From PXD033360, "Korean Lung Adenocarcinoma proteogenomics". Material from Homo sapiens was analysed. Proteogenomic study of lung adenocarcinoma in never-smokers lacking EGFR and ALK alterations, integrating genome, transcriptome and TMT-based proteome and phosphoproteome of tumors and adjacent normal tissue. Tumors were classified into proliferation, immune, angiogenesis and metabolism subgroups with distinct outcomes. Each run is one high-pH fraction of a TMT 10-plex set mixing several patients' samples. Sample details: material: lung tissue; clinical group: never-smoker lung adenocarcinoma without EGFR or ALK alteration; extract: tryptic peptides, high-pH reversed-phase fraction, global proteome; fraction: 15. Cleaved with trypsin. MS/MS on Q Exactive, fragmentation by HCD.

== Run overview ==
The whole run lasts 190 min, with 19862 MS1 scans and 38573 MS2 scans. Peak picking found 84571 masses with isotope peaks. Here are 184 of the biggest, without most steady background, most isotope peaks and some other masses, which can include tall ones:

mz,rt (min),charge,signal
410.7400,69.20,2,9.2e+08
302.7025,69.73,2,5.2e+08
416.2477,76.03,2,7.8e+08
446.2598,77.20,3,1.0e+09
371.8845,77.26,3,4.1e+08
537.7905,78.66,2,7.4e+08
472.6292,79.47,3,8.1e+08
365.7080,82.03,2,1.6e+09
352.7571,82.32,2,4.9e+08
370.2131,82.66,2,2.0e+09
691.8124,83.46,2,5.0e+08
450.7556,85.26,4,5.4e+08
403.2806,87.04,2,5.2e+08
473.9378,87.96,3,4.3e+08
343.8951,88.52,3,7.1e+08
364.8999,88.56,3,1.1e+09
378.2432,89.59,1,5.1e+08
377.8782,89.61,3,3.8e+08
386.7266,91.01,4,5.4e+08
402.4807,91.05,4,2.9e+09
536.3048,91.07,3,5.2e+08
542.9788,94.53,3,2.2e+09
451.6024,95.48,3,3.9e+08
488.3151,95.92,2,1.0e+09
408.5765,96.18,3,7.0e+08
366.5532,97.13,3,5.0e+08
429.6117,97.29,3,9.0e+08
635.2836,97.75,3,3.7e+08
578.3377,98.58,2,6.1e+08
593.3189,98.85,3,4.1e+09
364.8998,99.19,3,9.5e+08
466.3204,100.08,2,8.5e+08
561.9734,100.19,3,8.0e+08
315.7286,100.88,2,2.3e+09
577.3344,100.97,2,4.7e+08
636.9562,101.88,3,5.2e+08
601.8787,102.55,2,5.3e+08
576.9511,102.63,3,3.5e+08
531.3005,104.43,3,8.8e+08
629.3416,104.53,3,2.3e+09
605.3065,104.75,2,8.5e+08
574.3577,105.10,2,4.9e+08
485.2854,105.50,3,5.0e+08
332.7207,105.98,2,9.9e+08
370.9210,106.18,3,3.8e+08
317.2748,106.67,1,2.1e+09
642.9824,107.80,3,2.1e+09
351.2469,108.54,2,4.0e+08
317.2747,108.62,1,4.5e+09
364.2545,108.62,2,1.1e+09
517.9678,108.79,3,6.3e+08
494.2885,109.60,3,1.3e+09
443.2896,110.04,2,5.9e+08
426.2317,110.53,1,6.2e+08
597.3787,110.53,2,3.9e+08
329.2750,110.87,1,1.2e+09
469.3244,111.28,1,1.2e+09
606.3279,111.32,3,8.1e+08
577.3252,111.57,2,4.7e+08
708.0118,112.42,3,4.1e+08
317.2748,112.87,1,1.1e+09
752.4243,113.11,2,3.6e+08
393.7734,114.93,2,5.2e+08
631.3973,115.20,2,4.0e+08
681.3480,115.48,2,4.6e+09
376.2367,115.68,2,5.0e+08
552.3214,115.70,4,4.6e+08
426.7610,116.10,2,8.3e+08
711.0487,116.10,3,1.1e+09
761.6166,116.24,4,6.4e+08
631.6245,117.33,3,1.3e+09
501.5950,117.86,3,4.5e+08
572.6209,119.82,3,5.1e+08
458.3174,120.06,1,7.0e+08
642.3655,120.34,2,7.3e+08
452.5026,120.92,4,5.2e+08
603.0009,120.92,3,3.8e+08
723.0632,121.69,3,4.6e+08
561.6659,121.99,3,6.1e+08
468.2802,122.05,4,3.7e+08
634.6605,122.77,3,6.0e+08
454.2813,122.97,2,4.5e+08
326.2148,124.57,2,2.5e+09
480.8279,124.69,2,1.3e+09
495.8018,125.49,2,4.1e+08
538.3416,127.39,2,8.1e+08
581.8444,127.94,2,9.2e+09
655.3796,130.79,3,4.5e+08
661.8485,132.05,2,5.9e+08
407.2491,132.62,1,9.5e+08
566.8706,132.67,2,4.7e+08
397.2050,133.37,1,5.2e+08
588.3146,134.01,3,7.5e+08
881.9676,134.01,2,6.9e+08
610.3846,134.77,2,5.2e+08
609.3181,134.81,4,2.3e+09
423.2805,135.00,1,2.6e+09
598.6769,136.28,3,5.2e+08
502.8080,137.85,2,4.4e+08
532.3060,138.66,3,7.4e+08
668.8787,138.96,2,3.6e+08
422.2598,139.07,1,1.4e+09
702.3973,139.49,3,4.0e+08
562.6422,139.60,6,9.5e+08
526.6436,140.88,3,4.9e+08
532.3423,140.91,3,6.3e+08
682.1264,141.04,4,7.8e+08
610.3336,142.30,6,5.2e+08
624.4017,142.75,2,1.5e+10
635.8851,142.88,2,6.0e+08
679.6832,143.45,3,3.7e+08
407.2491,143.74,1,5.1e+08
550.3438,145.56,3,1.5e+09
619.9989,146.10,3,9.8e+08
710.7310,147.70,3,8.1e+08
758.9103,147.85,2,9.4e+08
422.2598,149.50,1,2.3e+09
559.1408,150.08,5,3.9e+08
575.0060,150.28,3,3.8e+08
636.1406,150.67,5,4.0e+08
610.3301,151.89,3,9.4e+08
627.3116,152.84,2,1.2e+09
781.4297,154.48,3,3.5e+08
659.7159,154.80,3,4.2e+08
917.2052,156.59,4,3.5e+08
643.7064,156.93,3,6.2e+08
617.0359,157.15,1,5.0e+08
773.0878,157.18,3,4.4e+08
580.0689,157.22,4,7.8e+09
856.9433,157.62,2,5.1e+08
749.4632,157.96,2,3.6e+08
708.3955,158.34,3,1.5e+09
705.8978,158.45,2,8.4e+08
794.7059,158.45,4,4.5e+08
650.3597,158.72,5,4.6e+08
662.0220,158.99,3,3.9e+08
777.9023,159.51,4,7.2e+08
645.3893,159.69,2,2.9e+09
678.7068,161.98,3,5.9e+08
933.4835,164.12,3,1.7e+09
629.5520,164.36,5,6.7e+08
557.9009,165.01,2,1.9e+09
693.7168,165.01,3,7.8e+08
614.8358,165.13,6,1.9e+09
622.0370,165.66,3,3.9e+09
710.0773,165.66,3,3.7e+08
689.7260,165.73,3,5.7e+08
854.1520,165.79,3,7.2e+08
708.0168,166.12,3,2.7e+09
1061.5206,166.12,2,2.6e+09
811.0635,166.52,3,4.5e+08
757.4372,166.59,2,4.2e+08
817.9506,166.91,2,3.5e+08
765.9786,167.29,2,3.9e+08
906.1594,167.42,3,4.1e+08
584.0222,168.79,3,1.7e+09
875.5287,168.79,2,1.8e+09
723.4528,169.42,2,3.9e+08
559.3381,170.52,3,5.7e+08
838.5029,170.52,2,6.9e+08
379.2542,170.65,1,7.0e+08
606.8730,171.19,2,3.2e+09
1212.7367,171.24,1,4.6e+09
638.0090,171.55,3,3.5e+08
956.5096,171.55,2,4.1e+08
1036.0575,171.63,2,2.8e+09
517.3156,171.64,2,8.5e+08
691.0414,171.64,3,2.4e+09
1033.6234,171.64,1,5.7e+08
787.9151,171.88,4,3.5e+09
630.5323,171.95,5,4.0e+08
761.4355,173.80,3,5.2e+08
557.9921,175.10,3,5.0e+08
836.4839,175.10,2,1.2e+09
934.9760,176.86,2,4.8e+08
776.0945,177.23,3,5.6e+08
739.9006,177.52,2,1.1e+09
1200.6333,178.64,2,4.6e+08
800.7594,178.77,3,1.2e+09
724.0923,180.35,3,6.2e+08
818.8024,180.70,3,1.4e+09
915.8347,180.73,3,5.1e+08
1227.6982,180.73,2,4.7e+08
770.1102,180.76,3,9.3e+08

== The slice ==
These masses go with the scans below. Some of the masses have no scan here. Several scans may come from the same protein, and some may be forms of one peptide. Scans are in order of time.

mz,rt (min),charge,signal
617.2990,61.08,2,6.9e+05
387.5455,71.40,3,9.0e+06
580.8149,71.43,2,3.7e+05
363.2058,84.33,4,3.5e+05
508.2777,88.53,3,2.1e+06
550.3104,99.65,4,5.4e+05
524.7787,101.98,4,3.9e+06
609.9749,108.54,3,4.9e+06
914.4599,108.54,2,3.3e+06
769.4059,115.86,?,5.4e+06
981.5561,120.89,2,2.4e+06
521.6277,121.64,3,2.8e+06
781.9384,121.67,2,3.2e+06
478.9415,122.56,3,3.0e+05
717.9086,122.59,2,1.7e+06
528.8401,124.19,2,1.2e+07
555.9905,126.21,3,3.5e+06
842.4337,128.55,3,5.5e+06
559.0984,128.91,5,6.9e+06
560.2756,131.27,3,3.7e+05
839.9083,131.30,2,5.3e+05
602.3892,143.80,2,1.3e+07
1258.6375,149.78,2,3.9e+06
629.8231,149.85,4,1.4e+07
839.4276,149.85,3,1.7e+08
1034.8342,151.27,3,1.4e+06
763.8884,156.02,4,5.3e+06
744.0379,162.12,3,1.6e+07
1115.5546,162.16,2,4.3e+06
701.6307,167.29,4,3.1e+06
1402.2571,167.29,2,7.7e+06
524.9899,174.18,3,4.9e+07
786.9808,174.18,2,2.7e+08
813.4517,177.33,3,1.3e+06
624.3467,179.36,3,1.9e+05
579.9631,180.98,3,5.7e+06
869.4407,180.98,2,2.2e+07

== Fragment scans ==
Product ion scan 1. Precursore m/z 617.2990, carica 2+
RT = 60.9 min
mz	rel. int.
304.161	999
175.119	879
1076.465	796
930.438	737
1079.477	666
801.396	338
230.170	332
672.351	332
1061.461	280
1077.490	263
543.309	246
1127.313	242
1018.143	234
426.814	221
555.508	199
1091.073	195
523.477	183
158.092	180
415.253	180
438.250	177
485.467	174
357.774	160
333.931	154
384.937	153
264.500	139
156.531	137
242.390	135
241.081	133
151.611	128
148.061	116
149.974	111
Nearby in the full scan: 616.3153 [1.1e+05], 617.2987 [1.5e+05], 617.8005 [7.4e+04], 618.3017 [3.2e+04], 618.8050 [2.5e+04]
Assignment: (tmt)-GQQEEEER (prob. 0.98)
Interpreted peaks:
- 175.12: y1 +R
- 304.16: y2 +E
- 415.25: b2 +(tmt)-GQ
- 543.31: b3 +Q
- 672.35: b4 +E
- 801.40: b5 +E
- 930.44: b6 +E
- 158.09: y1-17
- 230.17: tag ion

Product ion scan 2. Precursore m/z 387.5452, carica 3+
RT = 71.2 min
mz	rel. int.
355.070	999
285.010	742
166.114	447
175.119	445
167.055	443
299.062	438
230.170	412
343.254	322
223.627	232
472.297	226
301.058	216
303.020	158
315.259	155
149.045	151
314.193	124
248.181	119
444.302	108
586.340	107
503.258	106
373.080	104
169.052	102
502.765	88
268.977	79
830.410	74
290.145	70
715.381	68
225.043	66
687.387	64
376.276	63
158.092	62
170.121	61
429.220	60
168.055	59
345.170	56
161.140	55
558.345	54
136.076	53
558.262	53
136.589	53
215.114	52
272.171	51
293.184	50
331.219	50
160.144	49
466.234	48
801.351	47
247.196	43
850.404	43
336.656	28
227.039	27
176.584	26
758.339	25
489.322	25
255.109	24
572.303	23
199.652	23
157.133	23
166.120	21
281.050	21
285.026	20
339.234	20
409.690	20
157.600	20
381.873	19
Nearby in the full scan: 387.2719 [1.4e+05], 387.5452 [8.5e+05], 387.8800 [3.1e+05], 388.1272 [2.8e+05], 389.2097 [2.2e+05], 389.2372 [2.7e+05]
Assignment: (tmt)-LENEDRR (prob. 0.99)
Interpreted peaks:
- 175.12: y1 +R
- 331.22: y2 +R
- 166.11: y2(2+)
- 223.63: y3(2+) +D
- 345.17: y5(2+) +NE
- 409.69: y6(2+) +E
- 343.25: b1 +(tmt)-L
- 472.30: b2 +E
- 586.34: b3 +N
- 715.38: b4 +E
- 830.41: b5 +D
- 158.09: y1-17
- 314.19: y2-17
- 157.60: y2-17(2+)
- 429.22: y3-17
- 215.11: y3-17(2+)
- 558.26: y4-17
- 336.66: y5-17(2+)
- 801.35: y6-17
- 315.26: a1
- 444.30: a2
- 558.35: a3
- 687.39: a4
- 381.87: prec-17(3+)
- 230.17: tag ion

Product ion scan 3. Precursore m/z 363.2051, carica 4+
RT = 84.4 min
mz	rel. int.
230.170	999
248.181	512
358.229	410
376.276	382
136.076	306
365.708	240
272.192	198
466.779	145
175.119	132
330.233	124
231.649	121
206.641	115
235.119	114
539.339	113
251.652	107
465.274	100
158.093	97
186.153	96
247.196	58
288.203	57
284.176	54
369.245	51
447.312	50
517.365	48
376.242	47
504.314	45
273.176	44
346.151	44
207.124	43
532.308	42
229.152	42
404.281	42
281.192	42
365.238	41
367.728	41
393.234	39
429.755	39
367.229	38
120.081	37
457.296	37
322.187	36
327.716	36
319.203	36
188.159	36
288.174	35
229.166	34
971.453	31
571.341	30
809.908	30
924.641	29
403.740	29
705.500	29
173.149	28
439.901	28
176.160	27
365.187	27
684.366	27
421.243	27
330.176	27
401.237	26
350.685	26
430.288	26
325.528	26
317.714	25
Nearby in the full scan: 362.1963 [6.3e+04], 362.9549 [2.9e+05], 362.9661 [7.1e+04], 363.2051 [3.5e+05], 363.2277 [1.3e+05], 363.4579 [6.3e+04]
Assignment: no confident match

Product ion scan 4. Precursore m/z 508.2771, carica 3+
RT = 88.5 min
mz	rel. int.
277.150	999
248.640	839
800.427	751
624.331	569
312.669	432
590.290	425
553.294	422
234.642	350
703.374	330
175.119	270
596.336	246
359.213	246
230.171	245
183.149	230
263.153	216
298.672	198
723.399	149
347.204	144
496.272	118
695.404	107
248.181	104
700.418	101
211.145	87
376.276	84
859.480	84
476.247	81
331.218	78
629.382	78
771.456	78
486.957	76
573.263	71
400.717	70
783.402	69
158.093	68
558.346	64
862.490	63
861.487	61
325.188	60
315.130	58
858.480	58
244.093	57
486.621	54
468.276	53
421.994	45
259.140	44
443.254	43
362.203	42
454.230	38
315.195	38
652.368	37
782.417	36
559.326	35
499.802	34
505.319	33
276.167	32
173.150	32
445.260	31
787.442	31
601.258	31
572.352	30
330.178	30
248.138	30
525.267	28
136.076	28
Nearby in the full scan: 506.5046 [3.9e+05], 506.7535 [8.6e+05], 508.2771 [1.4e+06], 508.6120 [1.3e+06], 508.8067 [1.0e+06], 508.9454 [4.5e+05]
Assignment: (tmt)-EHGAVPLNEATR (prob. 0.99)
Interpreted peaks:
- 175.12: y1 +R
- 276.17: y2 +T
- 347.20: y3 +A
- 476.25: y4 +E
- 590.29: y5 +N
- 703.37: y6 +L
- 800.43: y7 +P
- 400.72: y7(2+)
- 359.21: b1 +(tmt)-E
- 496.27: b2 +H
- 248.64: b2(2+)
- 553.29: b3 +G
- 277.15: b3(2+)
- 624.33: b4 +A
- 312.67: b4(2+)
- 723.40: b5 +V
- 362.20: b5(2+)
- 158.09: y1-17
- 259.14: y2-17
- 330.18: y3-17
- 573.26: y5-17
- 782.42: y7-18
- 783.40: y7-17
- 331.22: a1
- 468.28: a2
- 596.34: a4
- 695.40: a5
- 183.15: PL-28 internal
- 211.15: PL internal
- 244.09: NE internal
- 315.13: NEA internal
- 325.19: PLN internal
- 454.23: PLNE internal
- 525.27: PLNEA internal
- 230.17: tag ion

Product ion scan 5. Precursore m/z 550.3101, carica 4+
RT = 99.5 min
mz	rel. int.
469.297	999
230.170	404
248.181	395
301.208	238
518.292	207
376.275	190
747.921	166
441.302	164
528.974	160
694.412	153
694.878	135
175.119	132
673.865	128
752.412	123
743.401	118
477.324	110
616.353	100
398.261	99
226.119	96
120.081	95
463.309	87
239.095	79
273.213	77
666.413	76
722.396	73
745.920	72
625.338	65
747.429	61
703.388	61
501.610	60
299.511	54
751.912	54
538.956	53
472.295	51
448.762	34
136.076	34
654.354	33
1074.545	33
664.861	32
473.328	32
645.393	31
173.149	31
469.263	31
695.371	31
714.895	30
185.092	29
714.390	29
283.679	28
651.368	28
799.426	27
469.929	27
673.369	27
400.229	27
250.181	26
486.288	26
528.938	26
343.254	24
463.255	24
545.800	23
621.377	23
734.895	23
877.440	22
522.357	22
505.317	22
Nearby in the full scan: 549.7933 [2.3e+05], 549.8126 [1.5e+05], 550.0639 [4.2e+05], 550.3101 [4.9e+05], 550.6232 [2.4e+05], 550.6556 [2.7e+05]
Assignment: (tmt)-APAPQPPSLPDRSPRPQR at M+2 (prob. 0.80)
Interpreted peaks:
- 175.12: y1 +R
- 400.23: y3 +PQ
- 448.76: y7(2+)
- 299.51: y7(3+)
- 703.39: y12(2+)
- 469.26: y12(3+)
- 751.91: y13(2+) +P
- 501.61: y13(3+)
- 301.21: b1 +(tmt)-A
- 398.26: b2 +P
- 469.30: b3 +A
- 694.41: b5 +PQ
- 545.80: y9-18(2+)
- 694.88: y12-17(2+)
- 743.40: y13-17(2+)
- 273.21: a1
- 441.30: a3
- 666.41: a5
- 185.09: PS internal
- 226.12: PQ internal
- 230.17: tag ion
- 752.41: y13(2+) M+1

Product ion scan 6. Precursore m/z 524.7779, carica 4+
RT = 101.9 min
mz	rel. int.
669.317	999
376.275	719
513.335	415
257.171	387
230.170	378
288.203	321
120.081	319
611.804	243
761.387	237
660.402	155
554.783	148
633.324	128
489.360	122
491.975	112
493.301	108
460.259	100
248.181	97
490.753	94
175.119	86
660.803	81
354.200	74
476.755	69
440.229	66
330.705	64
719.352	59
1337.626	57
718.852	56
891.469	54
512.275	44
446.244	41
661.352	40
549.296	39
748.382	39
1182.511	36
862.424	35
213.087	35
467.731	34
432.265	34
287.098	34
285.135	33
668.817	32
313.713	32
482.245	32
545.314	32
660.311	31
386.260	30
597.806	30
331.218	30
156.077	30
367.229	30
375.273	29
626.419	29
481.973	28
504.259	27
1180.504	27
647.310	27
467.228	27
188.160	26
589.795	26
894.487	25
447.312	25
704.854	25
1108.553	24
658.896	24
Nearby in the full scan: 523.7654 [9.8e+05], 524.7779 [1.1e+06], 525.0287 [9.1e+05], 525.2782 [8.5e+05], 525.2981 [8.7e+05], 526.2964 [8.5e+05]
Assignment: (tmt)-YRESNTAGNDVFHK(tmt) (prob. 0.99)
Interpreted peaks:
- 376.28: y1 +K(tmt)
- 513.34: y2 +H
- 257.17: y2(2+)
- 660.40: y3 +F
- 330.71: y3(2+)
- 440.23: b5(2+)
- 490.75: b6(2+) +T
- 1108.55: b8 +AG
- 554.78: b8(2+)
- 611.80: b9(2+) +N
- 1337.63: b10 +D
- 669.32: b10(2+)
- 718.85: b11(2+) +V
- 661.35: b3-17
- 748.38: b4-17
- 862.42: b5-17
- 660.31: b10-18(2+)
- 660.80: b10-17(2+)
- 285.14: FH internal
- 287.10: GND internal
- 120.08: immonium F
- 230.17: tag ion
- 719.35: b11(2+) M+1

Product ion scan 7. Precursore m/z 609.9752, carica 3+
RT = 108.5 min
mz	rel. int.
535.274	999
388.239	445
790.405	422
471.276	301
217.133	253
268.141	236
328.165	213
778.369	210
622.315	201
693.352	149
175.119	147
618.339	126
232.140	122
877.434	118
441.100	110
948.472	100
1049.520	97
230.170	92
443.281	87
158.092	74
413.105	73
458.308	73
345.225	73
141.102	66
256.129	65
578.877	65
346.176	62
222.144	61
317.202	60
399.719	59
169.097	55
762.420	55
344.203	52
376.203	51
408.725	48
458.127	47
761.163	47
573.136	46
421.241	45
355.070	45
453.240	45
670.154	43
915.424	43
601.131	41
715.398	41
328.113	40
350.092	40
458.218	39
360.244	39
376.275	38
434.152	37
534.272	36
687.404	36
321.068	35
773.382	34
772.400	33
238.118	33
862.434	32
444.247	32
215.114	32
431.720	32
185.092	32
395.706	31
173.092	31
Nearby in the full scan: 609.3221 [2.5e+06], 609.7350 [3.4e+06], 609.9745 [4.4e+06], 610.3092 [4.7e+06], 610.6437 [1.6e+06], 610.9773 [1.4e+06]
Assignment: (tmt)-SAM(ox)PFTASPASSTTAR (prob. 0.99)
Interpreted peaks:
- 175.12: y1 +R
- 622.32: y6
- 693.35: y7 +A
- 790.41: y8 +P
- 395.71: y8(2+)
- 877.43: y9 +S
- 948.47: y10 +A
- 1049.52: y11 +T
- 317.20: b1 +(tmt)-S
- 388.24: b2 +A
- 535.27: b3 +M(ox)
- 158.09: y1-17
- 772.40: y8-18
- 773.38: y8-17
- 471.28: b3-64
- 715.40: b5-64
- 862.43: b6-18
- 360.24: a2
- 141.10: PA-28 internal
- 169.10: PA internal
- 173.09: TA internal
- 185.09: SP internal
- 238.12: ASP-18 internal
- 256.13: ASP internal
- 328.17: PFT-18 internal
- 346.18: PFT internal
- 230.17: tag ion

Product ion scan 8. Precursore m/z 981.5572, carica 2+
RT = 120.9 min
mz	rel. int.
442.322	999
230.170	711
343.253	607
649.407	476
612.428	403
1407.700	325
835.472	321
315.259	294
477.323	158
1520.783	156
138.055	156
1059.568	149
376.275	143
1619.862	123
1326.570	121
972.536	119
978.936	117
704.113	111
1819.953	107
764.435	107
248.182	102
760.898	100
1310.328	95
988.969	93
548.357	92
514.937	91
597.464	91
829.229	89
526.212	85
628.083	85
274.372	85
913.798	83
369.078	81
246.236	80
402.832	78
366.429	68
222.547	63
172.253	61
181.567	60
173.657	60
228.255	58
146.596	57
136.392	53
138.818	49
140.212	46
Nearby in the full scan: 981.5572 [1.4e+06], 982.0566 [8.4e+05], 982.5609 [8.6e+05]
Assignment: (tmt)-IVIGYQSHADTATK(tmt) (prob. 0.99)
Interpreted peaks:
- 376.28: y1 +K(tmt)
- 477.32: y2 +T
- 548.36: y3 +A
- 649.41: y4 +T
- 764.44: y5 +D
- 835.47: y6 +A
- 972.54: y7 +H
- 1059.57: y8 +S
- 1407.70: y11 +GYQ
- 1520.78: y12 +I
- 760.90: y12(2+)
- 1619.86: y13 +V
- 343.25: b1 +(tmt)-I
- 442.32: b2 +V
- 612.43: b4 +IG
- 315.26: a1
- 230.17: tag ion

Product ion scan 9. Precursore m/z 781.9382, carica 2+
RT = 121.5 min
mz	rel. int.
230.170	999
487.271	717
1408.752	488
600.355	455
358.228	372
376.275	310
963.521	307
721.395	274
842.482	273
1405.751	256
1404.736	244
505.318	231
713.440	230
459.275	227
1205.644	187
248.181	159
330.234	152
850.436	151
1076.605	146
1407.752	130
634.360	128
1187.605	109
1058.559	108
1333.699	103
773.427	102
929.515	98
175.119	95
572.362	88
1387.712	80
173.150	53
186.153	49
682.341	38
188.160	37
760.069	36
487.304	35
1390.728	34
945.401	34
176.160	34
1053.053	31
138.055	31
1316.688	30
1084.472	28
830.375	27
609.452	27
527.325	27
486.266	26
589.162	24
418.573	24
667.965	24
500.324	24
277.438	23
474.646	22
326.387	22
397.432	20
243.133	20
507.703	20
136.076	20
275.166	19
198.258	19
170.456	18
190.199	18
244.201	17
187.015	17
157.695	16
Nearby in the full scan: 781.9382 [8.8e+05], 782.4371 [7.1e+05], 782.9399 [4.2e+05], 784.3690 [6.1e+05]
Assignment: (tmt)-QEILESEEK(tmt) (prob. 0.99)
Interpreted peaks:
- 376.28: y1 +K(tmt)
- 505.32: y2 +E
- 634.36: y3 +E
- 721.40: y4 +S
- 850.44: y5 +E
- 963.52: y6 +L
- 1076.61: y7 +I
- 1205.64: y8 +E
- 358.23: b1 +(tmt)-Q
- 487.27: b2 +E
- 600.36: b3 +I
- 713.44: b4 +L
- 842.48: b5 +E
- 929.52: b6 +S
- 1058.56: b7 +E
- 1187.61: b8 +E
- 487.30: y2-18
- 330.23: a1
- 459.28: a2
- 572.36: a3
- 773.43: prec-17(2+)
- 243.13: EI internal
- 230.17: tag ion

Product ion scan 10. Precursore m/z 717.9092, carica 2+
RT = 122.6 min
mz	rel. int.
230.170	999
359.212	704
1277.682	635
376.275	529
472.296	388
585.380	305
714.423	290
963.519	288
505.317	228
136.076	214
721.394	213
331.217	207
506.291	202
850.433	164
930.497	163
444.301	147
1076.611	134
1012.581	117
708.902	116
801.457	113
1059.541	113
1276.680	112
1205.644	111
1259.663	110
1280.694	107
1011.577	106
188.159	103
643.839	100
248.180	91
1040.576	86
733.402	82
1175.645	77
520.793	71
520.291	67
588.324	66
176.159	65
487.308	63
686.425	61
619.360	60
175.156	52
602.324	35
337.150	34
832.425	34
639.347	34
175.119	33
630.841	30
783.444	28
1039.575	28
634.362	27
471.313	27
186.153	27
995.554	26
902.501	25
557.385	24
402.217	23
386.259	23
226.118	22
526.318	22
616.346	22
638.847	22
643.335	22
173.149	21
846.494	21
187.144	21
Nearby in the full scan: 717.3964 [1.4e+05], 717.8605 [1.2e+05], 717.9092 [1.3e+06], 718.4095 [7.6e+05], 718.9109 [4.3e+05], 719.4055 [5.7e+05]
Against scan 9, the neutral mass is about 128.06 Da lighter. Recurring here: that scan's y1, y2, y3, y4, y5, y6 and y7. Shifted by that mass: scan 9's b2 to 359.21 (b1 here), b3 to 472.30 (b2 here), b4 to 585.38 (b3 here), b5 to 714.42 (b4 here), b6 to 801.46 (b5 here).
Assignment: (tmt)-EILESEEK(tmt) (prob. 0.99)
Interpreted peaks:
- 376.28: y1 +K(tmt)
- 505.32: y2 +E
- 634.36: y3 +E
- 721.39: y4 +S
- 850.43: y5 +E
- 963.52: y6 +L
- 1076.61: y7 +I
- 359.21: b1 +(tmt)-E
- 472.30: b2 +I
- 585.38: b3 +L
- 714.42: b4 +E
- 801.46: b5 +S
- 930.50: b6 +E
- 1059.54: b7 +E
- 487.31: y2-18
- 616.35: y3-18
- 832.43: y5-18
- 783.44: b5-18
- 331.22: a1
- 444.30: a2
- 557.39: a3
- 686.43: a4
- 902.50: a6
- 708.90: prec-18(2+)
- 230.17: tag ion

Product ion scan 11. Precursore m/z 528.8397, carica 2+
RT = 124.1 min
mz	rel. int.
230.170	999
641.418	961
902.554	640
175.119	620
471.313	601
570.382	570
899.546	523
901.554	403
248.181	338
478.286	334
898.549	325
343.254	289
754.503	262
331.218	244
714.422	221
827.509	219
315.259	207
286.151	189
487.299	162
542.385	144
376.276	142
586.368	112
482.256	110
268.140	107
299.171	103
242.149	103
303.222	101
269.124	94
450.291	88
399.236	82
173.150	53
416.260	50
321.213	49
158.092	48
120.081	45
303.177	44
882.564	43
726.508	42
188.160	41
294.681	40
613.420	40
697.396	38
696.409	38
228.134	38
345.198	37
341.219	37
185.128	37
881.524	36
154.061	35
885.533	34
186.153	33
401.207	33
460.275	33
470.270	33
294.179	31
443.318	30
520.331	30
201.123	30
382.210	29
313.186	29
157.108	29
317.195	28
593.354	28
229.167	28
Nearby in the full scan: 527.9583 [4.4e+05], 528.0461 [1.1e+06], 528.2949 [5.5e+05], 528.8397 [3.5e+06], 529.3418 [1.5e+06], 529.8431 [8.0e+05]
Assignment: (tmt)-LQVALQR (prob. 0.99)
Interpreted peaks:
- 175.12: y1 +R
- 303.18: y2 +Q
- 416.26: y3 +L
- 487.30: y4 +A
- 586.37: y5 +V
- 714.42: y6 +Q
- 343.25: b1 +(tmt)-L
- 471.31: b2 +Q
- 570.38: b3 +V
- 641.42: b4 +A
- 754.50: b5 +L
- 882.56: b6 +Q
- 157.11: y1-18
- 158.09: y1-17
- 286.15: y2-17
- 399.24: y3-17
- 470.27: y4-17
- 697.40: y6-17
- 315.26: a1
- 443.32: a2
- 542.39: a3
- 613.42: a4
- 726.51: a5
- 520.33: prec-17(2+)
- 185.13: AL internal
- 228.13: QV internal
- 242.15: LQ internal
- 299.17: QVA internal
- 313.19: ALQ internal
- 230.17: tag ion

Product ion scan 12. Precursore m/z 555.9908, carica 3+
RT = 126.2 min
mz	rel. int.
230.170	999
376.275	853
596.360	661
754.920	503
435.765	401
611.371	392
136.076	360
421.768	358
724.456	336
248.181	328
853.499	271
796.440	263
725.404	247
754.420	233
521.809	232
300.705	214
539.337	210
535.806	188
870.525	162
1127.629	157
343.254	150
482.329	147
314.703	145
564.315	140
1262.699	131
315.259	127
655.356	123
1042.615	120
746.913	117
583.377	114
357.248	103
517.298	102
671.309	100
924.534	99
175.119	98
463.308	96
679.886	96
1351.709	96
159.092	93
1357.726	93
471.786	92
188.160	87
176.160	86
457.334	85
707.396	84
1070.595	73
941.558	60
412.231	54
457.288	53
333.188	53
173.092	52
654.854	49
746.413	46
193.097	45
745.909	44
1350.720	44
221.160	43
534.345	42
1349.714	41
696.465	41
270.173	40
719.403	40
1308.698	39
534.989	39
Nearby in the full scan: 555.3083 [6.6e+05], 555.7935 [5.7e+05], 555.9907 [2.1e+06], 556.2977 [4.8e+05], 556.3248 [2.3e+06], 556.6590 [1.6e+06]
Assignment: (tmt)-LRELEAEGYK(tmt) (prob. 0.99)
Interpreted peaks:
- 376.28: y1 +K(tmt)
- 539.34: y2 +Y
- 270.17: y2(2+)
- 596.36: y3 +G
- 725.40: y4 +E
- 796.44: y5 +A
- 343.25: b1 +(tmt)-L
- 314.70: b3(2+) +RE
- 870.53: b5 +LE
- 435.77: b5(2+)
- 941.56: b6 +A
- 1070.60: b7 +E
- 535.81: b7(2+)
- 1127.63: b8 +G
- 564.32: b8(2+)
- 707.40: y4-18
- 482.33: b2-17
- 611.37: b3-17
- 724.46: b4-17
- 853.50: b5-17
- 924.53: b6-17
- 315.26: a1
- 1042.62: a7
- 136.08: immonium Y
- 230.17: tag ion

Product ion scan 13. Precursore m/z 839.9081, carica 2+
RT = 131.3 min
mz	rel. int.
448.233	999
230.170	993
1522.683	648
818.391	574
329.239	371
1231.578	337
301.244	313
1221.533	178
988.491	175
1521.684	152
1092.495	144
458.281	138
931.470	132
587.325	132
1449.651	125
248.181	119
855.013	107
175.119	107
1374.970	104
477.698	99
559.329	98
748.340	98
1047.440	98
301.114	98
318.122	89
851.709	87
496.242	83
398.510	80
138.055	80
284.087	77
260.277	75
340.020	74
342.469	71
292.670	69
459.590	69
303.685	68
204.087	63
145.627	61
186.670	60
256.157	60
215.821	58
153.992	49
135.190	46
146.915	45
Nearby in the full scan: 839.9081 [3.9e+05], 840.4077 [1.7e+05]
Assignment: (tmt)-VEEC(cam)ALGQDLC(cam)R (prob. 0.99)
Interpreted peaks:
- 175.12: y1 +R
- 448.23: y3 +LC(cam)
- 748.34: y6 +GQD
- 1092.50: y9 +C(cam)AL
- 1221.53: y10 +E
- 329.24: b1 +(tmt)-V
- 458.28: b2 +E
- 587.33: b3 +E
- 818.39: b5 +C(cam)A
- 931.47: b6 +L
- 988.49: b7 +G
- 1231.58: b9 +QD
- 318.12: y2-17
- 301.24: a1
- 559.33: a3
- 301.11: GQD internal
- 230.17: tag ion

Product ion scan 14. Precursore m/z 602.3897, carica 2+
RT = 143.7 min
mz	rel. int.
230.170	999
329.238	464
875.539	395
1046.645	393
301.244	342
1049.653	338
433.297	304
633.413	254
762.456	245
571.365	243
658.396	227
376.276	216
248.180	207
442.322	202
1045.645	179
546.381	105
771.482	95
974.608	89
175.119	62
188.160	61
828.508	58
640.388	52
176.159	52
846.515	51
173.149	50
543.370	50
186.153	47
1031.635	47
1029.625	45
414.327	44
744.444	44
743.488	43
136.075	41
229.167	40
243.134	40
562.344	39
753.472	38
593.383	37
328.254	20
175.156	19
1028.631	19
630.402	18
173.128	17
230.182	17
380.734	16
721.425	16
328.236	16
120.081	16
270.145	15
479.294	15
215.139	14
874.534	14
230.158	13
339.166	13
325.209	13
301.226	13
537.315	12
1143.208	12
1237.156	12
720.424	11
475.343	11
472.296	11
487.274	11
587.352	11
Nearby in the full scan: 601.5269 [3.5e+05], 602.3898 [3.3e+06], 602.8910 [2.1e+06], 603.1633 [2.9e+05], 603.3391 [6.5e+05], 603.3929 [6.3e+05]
Assignment: (tmt)-VLESLGK(tmt) (prob. 0.99)
Interpreted peaks:
- 376.28: y1 +K(tmt)
- 433.30: y2 +G
- 546.38: y3 +L
- 633.41: y4 +S
- 762.46: y5 +E
- 875.54: y6 +L
- 329.24: b1 +(tmt)-V
- 442.32: b2 +L
- 571.37: b3 +E
- 658.40: b4 +S
- 771.48: b5 +L
- 828.51: b6 +G
- 744.44: y5-18
- 640.39: b4-18
- 753.47: b5-18
- 301.24: a1
- 414.33: a2
- 543.37: a3
- 630.40: a4
- 743.49: a5
- 593.38: prec-18(2+)
- 215.14: LE-28 internal
- 243.13: LE internal
- 230.17: tag ion

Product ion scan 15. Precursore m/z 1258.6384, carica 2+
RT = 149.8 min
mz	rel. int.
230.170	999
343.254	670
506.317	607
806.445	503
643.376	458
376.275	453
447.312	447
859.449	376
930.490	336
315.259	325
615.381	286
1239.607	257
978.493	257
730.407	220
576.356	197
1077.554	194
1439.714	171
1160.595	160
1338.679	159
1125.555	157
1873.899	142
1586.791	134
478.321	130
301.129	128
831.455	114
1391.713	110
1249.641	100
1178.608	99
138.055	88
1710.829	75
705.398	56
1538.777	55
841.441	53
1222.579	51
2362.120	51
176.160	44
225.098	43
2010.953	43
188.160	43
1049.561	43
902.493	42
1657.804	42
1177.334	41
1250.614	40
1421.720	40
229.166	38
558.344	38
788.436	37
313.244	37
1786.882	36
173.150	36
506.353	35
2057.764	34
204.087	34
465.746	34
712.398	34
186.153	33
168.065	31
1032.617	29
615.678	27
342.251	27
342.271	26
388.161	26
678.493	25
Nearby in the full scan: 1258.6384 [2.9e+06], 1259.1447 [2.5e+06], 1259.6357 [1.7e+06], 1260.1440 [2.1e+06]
Assignment: (tmt)-LYHSEAFTVNFGDTEEAK(tmt) (prob. 0.99)
Interpreted peaks:
- 376.28: y1 +K(tmt)
- 447.31: y2 +A
- 576.36: y3 +E
- 705.40: y4 +E
- 806.45: y5 +T
- 978.49: y7 +GD
- 1125.56: y8 +F
- 1239.61: y9 +N
- 1338.68: y10 +V
- 1439.71: y11 +T
- 1586.79: y12 +F
- 1786.88: y14 +EA
- 1873.90: y15 +S
- 2010.95: y16 +H
- 343.25: b1 +(tmt)-L
- 506.32: b2 +Y
- 643.38: b3 +H
- 730.41: b4 +S
- 859.45: b5 +E
- 930.49: b6 +A
- 1077.55: b7 +F
- 1178.61: b8 +T
- 1391.71: b10 +VN
- 1538.78: b11 +F
- 1710.83: b13 +GD
- 558.34: y3-18
- 788.44: y5-18
- 1222.58: y9-17
- 1421.72: y11-18
- 712.40: b4-18
- 841.44: b5-18
- 1160.60: b8-18
- 315.26: a1
- 478.32: a2
- 615.38: a3
- 831.46: a5
- 902.49: a6
- 1049.56: a7
- 1249.64: prec-18(2+)
- 225.10: HS internal
- 301.13: YH internal
- 388.16: YHS internal
- 230.17: tag ion

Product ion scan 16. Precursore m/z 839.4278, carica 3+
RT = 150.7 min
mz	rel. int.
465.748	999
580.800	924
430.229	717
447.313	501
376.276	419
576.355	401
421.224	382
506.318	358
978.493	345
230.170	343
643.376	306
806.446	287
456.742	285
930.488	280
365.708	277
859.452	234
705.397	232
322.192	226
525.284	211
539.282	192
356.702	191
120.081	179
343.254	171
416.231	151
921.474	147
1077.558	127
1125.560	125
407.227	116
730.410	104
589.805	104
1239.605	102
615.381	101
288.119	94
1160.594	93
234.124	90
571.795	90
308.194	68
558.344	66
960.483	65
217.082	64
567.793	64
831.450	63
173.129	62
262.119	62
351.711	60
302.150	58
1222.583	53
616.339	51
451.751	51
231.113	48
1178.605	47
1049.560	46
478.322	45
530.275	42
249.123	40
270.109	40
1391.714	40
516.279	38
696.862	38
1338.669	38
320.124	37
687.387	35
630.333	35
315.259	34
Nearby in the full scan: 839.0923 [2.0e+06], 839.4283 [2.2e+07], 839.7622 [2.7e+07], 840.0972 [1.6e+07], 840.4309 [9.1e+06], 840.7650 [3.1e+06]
Same neutral mass as scan 15, in a different charge state. Recurring here: scan 15's y2, y3, y4, y5, y7, y8, y9 and y10.
Assignment: (tmt)-LYHSEAFTVNFGDTEEAK(tmt) (prob. 0.99)
Interpreted peaks:
- 376.28: y1 +K(tmt)
- 447.31: y2 +A
- 576.36: y3 +E
- 705.40: y4 +E
- 806.45: y5 +T
- 921.47: y6 +D
- 978.49: y7 +G
- 1125.56: y8 +F
- 1239.61: y9 +N
- 1338.67: y10 +V
- 343.25: b1 +(tmt)-L
- 506.32: b2 +Y
- 643.38: b3 +H
- 322.19: b3(2+)
- 730.41: b4 +S
- 365.71: b4(2+)
- 859.45: b5 +E
- 430.23: b5(2+)
- 930.49: b6 +A
- 465.75: b6(2+)
- 1077.56: b7 +F
- 539.28: b7(2+)
- 1178.61: b8 +T
- 589.81: b8(2+)
- 1391.71: b10 +VN
- 558.34: y3-18
- 687.39: y4-18
- 960.48: y7-18
- 1222.58: y9-17
- 356.70: b4-18(2+)
- 421.22: b5-18(2+)
- 456.74: b6-18(2+)
- 530.28: b7-18(2+)
- 1160.59: b8-18
- 580.80: b8-18(2+)
- 630.33: b9-18(2+)
- 315.26: a1
- 478.32: a2
- 615.38: a3
- 831.45: a5
- 1049.56: a7
- 217.08: SE internal
- 231.11: FT-18 internal
- 234.12: NF-28 internal
- 249.12: FT internal
- 262.12: NF internal
- 270.11: SEA-18 internal
- 288.12: SEA internal
- 320.12: FGD internal
- 120.08: immonium F
- 230.17: tag ion

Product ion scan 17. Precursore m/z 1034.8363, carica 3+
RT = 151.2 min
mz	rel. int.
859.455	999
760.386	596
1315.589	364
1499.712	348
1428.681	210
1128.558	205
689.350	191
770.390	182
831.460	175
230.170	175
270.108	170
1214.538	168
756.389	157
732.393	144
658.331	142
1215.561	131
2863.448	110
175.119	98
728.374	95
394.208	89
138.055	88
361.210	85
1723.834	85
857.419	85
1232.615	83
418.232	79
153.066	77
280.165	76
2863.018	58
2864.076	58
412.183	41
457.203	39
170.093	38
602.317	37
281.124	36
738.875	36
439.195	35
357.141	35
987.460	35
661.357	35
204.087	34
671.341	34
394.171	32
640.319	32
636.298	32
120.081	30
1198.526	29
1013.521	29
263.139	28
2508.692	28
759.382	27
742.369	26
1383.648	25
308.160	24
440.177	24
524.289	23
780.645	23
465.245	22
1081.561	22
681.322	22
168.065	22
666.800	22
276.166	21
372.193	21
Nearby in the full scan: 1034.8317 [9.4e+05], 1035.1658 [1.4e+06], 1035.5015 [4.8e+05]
Assignment: (tmt)-MGPSSAVPGDSM(ox)QLAITGGNEEGFFTTR (prob. 0.90)
Interpreted peaks:
- 175.12: y1 +R
- 276.17: y2 +T
- 524.29: y4 +FT
- 728.37: y6 +GF
- 857.42: y7 +E
- 1214.54: y11
- 1315.59: y12 +T
- 1428.68: y13 +I
- 1499.71: y14 +A
- 361.21: b1 +(tmt)-M
- 418.23: b2 +G
- 602.32: b4 +PS
- 689.35: b5 +S
- 760.39: b6 +A
- 859.46: b7 +V
- 1013.52: b9 +PG
- 1128.56: b10 +D
- 1723.83: y16-17
- 742.37: b6-18
- 661.36: a5
- 732.39: a6
- 831.46: a7
- 270.11: PGD internal
- 357.14: PGDS internal
- 120.08: immonium F
- 230.17: tag ion

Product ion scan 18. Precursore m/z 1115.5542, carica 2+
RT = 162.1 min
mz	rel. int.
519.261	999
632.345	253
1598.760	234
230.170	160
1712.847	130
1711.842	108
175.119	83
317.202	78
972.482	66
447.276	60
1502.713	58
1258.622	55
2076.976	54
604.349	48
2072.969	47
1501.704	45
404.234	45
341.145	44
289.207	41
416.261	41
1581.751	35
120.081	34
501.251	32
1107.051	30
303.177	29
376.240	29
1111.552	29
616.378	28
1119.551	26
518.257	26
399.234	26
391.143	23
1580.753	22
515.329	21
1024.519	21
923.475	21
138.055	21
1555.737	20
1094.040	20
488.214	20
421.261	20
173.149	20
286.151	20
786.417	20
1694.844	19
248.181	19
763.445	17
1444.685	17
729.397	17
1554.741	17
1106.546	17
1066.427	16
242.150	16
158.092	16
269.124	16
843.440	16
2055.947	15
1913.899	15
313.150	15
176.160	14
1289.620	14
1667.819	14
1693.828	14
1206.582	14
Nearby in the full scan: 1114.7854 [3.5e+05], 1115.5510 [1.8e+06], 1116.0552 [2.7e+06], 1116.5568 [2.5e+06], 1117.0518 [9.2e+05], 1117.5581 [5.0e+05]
Assignment: (tmt)-SSDLPGGEFSTC(cam)FTVLQR (prob. 0.99)
Interpreted peaks:
- 175.12: y1 +R
- 303.18: y2 +Q
- 416.26: y3 +L
- 515.33: y4 +V
- 616.38: y5 +T
- 763.45: y6 +F
- 923.48: y7 +C(cam)
- 1024.52: y8 +T
- 1111.55: y9 +S
- 1258.62: y10 +F
- 1444.69: y12 +GE
- 1501.70: y13 +G
- 1598.76: y14 +P
- 1711.84: y15 +L
- 1913.90: y17 +SD
- 317.20: b1 +(tmt)-S
- 404.23: b2 +S
- 519.26: b3 +D
- 632.35: b4 +L
- 729.40: b5 +P
- 786.42: b6 +G
- 843.44: b7 +G
- 972.48: b8 +E
- 1119.55: b9 +F
- 1206.58: b10 +S
- 158.09: y1-17
- 286.15: y2-17
- 399.23: y3-17
- 1580.75: y14-18
- 1693.83: y15-18
- 501.25: b3-18
- 1289.62: b11-18
- 289.21: a1
- 376.24: a2
- 604.35: a4
- 1106.55: prec-18(2+)
- 242.15: LQ internal
- 341.15: PGGE internal
- 488.21: PGGEF internal
- 120.08: immonium F
- 230.17: tag ion
- 1107.05: prec-18(2+) M+1
- 1502.71: y13 M+1
- 1581.75: y14-18 M+1
- 1694.84: y15-18 M+1
- 1712.85: y15 M+1

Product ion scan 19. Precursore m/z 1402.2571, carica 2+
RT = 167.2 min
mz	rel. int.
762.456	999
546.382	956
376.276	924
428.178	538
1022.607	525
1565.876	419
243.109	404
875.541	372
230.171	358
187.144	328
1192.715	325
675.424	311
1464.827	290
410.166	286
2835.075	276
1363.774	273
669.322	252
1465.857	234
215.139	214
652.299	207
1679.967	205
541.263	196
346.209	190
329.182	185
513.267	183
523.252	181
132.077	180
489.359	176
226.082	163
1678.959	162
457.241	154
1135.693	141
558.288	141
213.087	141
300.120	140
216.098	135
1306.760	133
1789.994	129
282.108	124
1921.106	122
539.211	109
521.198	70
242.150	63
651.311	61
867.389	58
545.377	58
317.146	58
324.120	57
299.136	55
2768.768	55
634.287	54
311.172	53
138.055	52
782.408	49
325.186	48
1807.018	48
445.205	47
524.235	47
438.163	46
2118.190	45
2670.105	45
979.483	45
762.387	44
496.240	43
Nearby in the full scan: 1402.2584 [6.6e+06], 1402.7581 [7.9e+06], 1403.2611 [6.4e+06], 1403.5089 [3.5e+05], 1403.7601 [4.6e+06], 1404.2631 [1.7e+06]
Assignment: TLNQPDSQLQLTTGNGLFLSEGLK(tmt) (prob. 0.99)
Interpreted peaks:
- 376.28: y1 +K(tmt)
- 489.36: y2 +L
- 546.38: y3 +G
- 675.42: y4 +E
- 762.46: y5 +S
- 875.54: y6 +L
- 1022.61: y7 +F
- 1135.69: y8 +L
- 1192.72: y9 +G
- 1306.76: y10 +N
- 1363.77: y11 +G
- 1464.83: y12 +T
- 1565.88: y13 +T
- 1678.96: y14 +L
- 1807.02: y15 +Q
- 215.14: b2 +TL
- 329.18: b3 +N
- 457.24: b4 +Q
- 669.32: b6 +PD
- 1789.99: y15-17
- 311.17: b3-18
- 651.31: b6-18
- 652.30: b6-17
- 867.39: b8-17
- 979.48: b9-18
- 187.14: a2
- 213.09: PD internal
- 216.10: SQ internal
- 242.15: QL internal
- 243.11: NQ internal
- 282.11: PDS-18 internal
- 300.12: PDS internal
- 428.18: QPDS internal
- 541.26: PDSQL internal
- 230.17: tag ion
- 1679.97: y14 M+1

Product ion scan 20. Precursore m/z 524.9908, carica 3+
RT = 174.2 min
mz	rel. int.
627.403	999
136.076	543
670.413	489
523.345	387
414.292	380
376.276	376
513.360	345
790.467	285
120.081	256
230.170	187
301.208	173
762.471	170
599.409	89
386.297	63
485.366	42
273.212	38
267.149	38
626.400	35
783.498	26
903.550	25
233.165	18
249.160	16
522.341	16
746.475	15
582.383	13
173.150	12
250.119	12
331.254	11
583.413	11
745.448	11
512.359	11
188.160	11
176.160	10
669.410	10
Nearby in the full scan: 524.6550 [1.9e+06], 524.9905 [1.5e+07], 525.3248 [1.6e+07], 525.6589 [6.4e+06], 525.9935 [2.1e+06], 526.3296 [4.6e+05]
Assignment: (tmt)-ALVNYIFFK(tmt) (prob. 0.99)
Interpreted peaks:
- 376.28: y1 +K(tmt)
- 523.35: y2 +F
- 670.41: y3 +F
- 783.50: y4 +I
- 301.21: b1 +(tmt)-A
- 414.29: b2 +L
- 513.36: b3 +V
- 627.40: b4 +N
- 790.47: b5 +Y
- 903.55: b6 +I
- 273.21: a1
- 386.30: a2
- 485.37: a3
- 599.41: a4
- 762.47: a5
- 120.08: immonium F
- 136.08: immonium Y
- 230.17: tag ion

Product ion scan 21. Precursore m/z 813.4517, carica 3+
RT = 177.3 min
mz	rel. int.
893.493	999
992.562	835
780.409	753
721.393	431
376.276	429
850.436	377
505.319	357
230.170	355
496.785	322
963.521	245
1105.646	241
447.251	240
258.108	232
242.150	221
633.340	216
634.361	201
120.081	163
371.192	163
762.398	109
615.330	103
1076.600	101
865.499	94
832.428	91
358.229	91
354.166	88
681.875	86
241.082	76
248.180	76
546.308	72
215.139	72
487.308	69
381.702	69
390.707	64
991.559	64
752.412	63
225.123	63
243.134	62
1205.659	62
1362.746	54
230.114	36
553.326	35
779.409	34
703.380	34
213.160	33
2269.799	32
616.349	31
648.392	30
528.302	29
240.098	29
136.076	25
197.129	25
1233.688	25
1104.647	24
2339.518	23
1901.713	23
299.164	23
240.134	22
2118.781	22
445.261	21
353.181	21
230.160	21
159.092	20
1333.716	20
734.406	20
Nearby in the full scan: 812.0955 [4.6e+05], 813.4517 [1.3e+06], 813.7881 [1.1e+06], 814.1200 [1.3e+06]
Against scan 9, this peptide measures about 875.47 Da heavier. Recurring here: scan 9's b1, y1, y2, y3, y4, y5, y6 and y7. Moved by the same mass: that scan's b2 to 1362.75 (b10 here).
Assignment: (tmt)-QSTSFLVLQEILESEEK(tmt) (prob. 0.99)
Interpreted peaks:
- 376.28: y1 +K(tmt)
- 505.32: y2 +E
- 634.36: y3 +E
- 721.39: y4 +S
- 850.44: y5 +E
- 963.52: y6 +L
- 1076.60: y7 +I
- 1333.72: y9 +QE
- 358.23: b1 +(tmt)-Q
- 445.26: b2 +S
- 546.31: b3 +T
- 633.34: b4 +S
- 780.41: b5 +F
- 893.49: b6 +L
- 992.56: b7 +V
- 1105.65: b8 +L
- 1362.75: b10 +QE
- 487.31: y2-18
- 616.35: y3-18
- 703.38: y4-18
- 832.43: y5-18
- 528.30: b3-18
- 615.33: b4-18
- 762.40: b5-18
- 752.41: a5
- 865.50: a6
- 213.16: LV internal
- 215.14: EI-28 internal
- 225.12: EI-18 internal
- 230.11: QE-28 internal
- 240.10: QE-18 internal
- 242.15: LQ internal
- 243.13: EI internal
- 258.11: QE internal
- 353.18: LQE-18 internal
- 371.19: LQE internal
- 120.08: immonium F
- 230.17: tag ion

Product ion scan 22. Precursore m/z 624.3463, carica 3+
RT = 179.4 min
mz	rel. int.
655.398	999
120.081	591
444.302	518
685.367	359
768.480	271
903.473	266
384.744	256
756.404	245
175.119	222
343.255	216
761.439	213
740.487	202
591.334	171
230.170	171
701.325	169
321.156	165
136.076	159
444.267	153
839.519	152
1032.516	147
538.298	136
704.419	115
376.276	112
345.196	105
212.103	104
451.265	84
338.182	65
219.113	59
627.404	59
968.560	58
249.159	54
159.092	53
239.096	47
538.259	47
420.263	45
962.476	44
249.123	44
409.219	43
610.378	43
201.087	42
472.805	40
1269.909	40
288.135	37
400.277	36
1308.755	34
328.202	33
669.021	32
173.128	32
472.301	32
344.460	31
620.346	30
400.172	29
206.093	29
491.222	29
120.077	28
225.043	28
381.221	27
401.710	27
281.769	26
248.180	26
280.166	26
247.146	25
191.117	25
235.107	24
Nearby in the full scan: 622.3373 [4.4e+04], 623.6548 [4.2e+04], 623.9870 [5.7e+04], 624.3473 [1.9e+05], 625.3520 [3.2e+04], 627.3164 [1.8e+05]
Assignment: (tmt)-ITPNLAEFAFSLYR (prob. 0.99)
Interpreted peaks:
- 175.12: y1 +R
- 338.18: y2 +Y
- 451.27: y3 +L
- 538.30: y4 +S
- 685.37: y5 +F
- 756.40: y6 +A
- 903.47: y7 +F
- 1032.52: y8 +E
- 343.26: b1 +(tmt)-I
- 444.30: b2 +T
- 655.40: b4 +PN
- 768.48: b5 +L
- 839.52: b6 +A
- 968.56: b7 +E
- 321.16: y2-17
- 627.40: a4
- 740.49: a5
- 191.12: FA-28 internal
- 201.09: AE internal
- 212.10: PN internal
- 219.11: FA internal
- 235.11: FS internal
- 120.08: immonium F
- 136.08: immonium Y
- 230.17: tag ion

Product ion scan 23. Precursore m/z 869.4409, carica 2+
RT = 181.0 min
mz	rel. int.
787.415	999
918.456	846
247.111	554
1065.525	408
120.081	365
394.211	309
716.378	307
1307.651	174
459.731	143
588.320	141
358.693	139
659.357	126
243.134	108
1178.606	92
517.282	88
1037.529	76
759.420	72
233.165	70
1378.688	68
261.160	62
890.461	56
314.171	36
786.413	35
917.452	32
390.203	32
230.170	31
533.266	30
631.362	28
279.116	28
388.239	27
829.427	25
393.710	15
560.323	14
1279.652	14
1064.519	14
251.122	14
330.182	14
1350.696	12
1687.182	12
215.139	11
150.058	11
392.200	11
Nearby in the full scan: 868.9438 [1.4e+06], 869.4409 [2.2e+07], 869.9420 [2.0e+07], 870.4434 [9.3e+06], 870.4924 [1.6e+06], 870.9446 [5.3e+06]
Assignment: (tmt)-GTEAAGAMFLEAIPM (prob. 0.99)
Interpreted peaks:
- 150.06: y1 +M
- 247.11: y2 +P
- 388.24: b2 +(tmt)-GT
- 517.28: b3 +E
- 588.32: b4 +A
- 659.36: b5 +A
- 716.38: b6 +G
- 787.42: b7 +A
- 918.46: b8 +M
- 1065.53: b9 +F
- 1178.61: b10 +L
- 1307.65: b11 +E
- 1378.69: b12 +A
- 560.32: a4
- 631.36: a5
- 759.42: a7
- 890.46: a8
- 1037.53: a9
- 1279.65: a11
- 1350.70: a12
- 215.14: LE-28 internal
- 233.17: FL-28 internal
- 243.13: LE internal
- 251.12: MF-28 internal
- 261.16: FL internal
- 279.12: MF internal
- 314.17: LEA internal
- 390.20: FLE internal
- 392.20: MFL internal
- 120.08: immonium F
- 230.17: tag ion

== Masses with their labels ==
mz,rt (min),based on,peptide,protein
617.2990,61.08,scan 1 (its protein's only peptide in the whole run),(tmt)-GQQEEEER,DENND2D (rests on one peptide)
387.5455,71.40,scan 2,(tmt)-LENEDRR,SERPINA1
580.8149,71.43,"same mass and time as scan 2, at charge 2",(tmt)-LENEDRR,SERPINA1
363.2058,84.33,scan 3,unassigned,-
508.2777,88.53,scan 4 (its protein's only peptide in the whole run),(tmt)-EHGAVPLNEATR,UBXN2B (rests on one peptide)
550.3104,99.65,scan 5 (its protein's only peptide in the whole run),(tmt)-APAPQPPSLPDRSPRPQR at M+2 (uncertain),"SYNPO, if the peptide is right (rests on one peptide)"
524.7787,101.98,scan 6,(tmt)-YRESNTAGNDVFHK(tmt),CLIC3
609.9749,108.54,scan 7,(tmt)-SAM(ox)PFTASPASSTTAR,PDLIM1
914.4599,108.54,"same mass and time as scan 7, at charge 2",(tmt)-SAM(ox)PFTASPASSTTAR,PDLIM1
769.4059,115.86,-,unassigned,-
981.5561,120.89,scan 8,(tmt)-IVIGYQSHADTATK(tmt),EIF4E
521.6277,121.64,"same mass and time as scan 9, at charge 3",(tmt)-QEILESEEK(tmt),PDLIM1
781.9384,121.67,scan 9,(tmt)-QEILESEEK(tmt),PDLIM1
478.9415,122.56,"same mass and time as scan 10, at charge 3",(tmt)-EILESEEK(tmt),PDLIM1
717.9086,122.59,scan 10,(tmt)-EILESEEK(tmt),PDLIM1
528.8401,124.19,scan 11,(tmt)-LQVALQR,TRIM22
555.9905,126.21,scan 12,(tmt)-LRELEAEGYK(tmt),PNKP
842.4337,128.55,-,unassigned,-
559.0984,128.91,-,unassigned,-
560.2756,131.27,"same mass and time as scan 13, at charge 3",(tmt)-VEEC(cam)ALGQDLC(cam)R,PLAUR
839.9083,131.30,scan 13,(tmt)-VEEC(cam)ALGQDLC(cam)R,PLAUR
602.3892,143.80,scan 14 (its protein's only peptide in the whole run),(tmt)-VLESLGK(tmt),CASP4 (rests on one peptide)
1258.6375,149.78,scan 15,(tmt)-LYHSEAFTVNFGDTEEAK(tmt),SERPINA1
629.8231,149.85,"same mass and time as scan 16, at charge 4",(tmt)-LYHSEAFTVNFGDTEEAK(tmt),SERPINA1
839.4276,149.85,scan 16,(tmt)-LYHSEAFTVNFGDTEEAK(tmt),SERPINA1
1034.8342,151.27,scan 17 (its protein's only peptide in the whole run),(tmt)-MGPSSAVPGDSM(ox)QLAITGGNEEGFFTTR,FBLN1 (rests on one peptide)
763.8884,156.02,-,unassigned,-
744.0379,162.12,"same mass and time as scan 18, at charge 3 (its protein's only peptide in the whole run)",(tmt)-SSDLPGGEFSTC(cam)FTVLQR,OAS2 (rests on one peptide)
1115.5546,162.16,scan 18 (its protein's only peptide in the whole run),(tmt)-SSDLPGGEFSTC(cam)FTVLQR,OAS2 (rests on one peptide)
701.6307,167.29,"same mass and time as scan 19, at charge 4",TLNQPDSQLQLTTGNGLFLSEGLK(tmt),SERPINA1
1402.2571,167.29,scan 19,TLNQPDSQLQLTTGNGLFLSEGLK(tmt),SERPINA1
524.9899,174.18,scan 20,(tmt)-ALVNYIFFK(tmt),SERPINA1
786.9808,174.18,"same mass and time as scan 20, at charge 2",(tmt)-ALVNYIFFK(tmt),SERPINA1
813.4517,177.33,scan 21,(tmt)-QSTSFLVLQEILESEEK(tmt),PDLIM1
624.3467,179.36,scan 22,(tmt)-ITPNLAEFAFSLYR,SERPINA1
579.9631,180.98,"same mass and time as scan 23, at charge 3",(tmt)-GTEAAGAMFLEAIPM,SERPINA1
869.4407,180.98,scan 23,(tmt)-GTEAAGAMFLEAIPM,SERPINA1

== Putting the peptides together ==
- Scans 2, 15, 16, 19, 20, 22 and 23: 6 peptides of Alpha-1-antitrypsin (SERPINA1, P01009). These scans cover residues 50-63, 126-149, 161-178, 207-215, 300-306 and 368-382 of its 418 residues.
- Scans 7, 9, 10 and 21: 4 peptides of PDZ and LIM domain protein 1 (PDLIM1, O00151). These scans cover residues 123-138 and 212-228 of its 329 residues.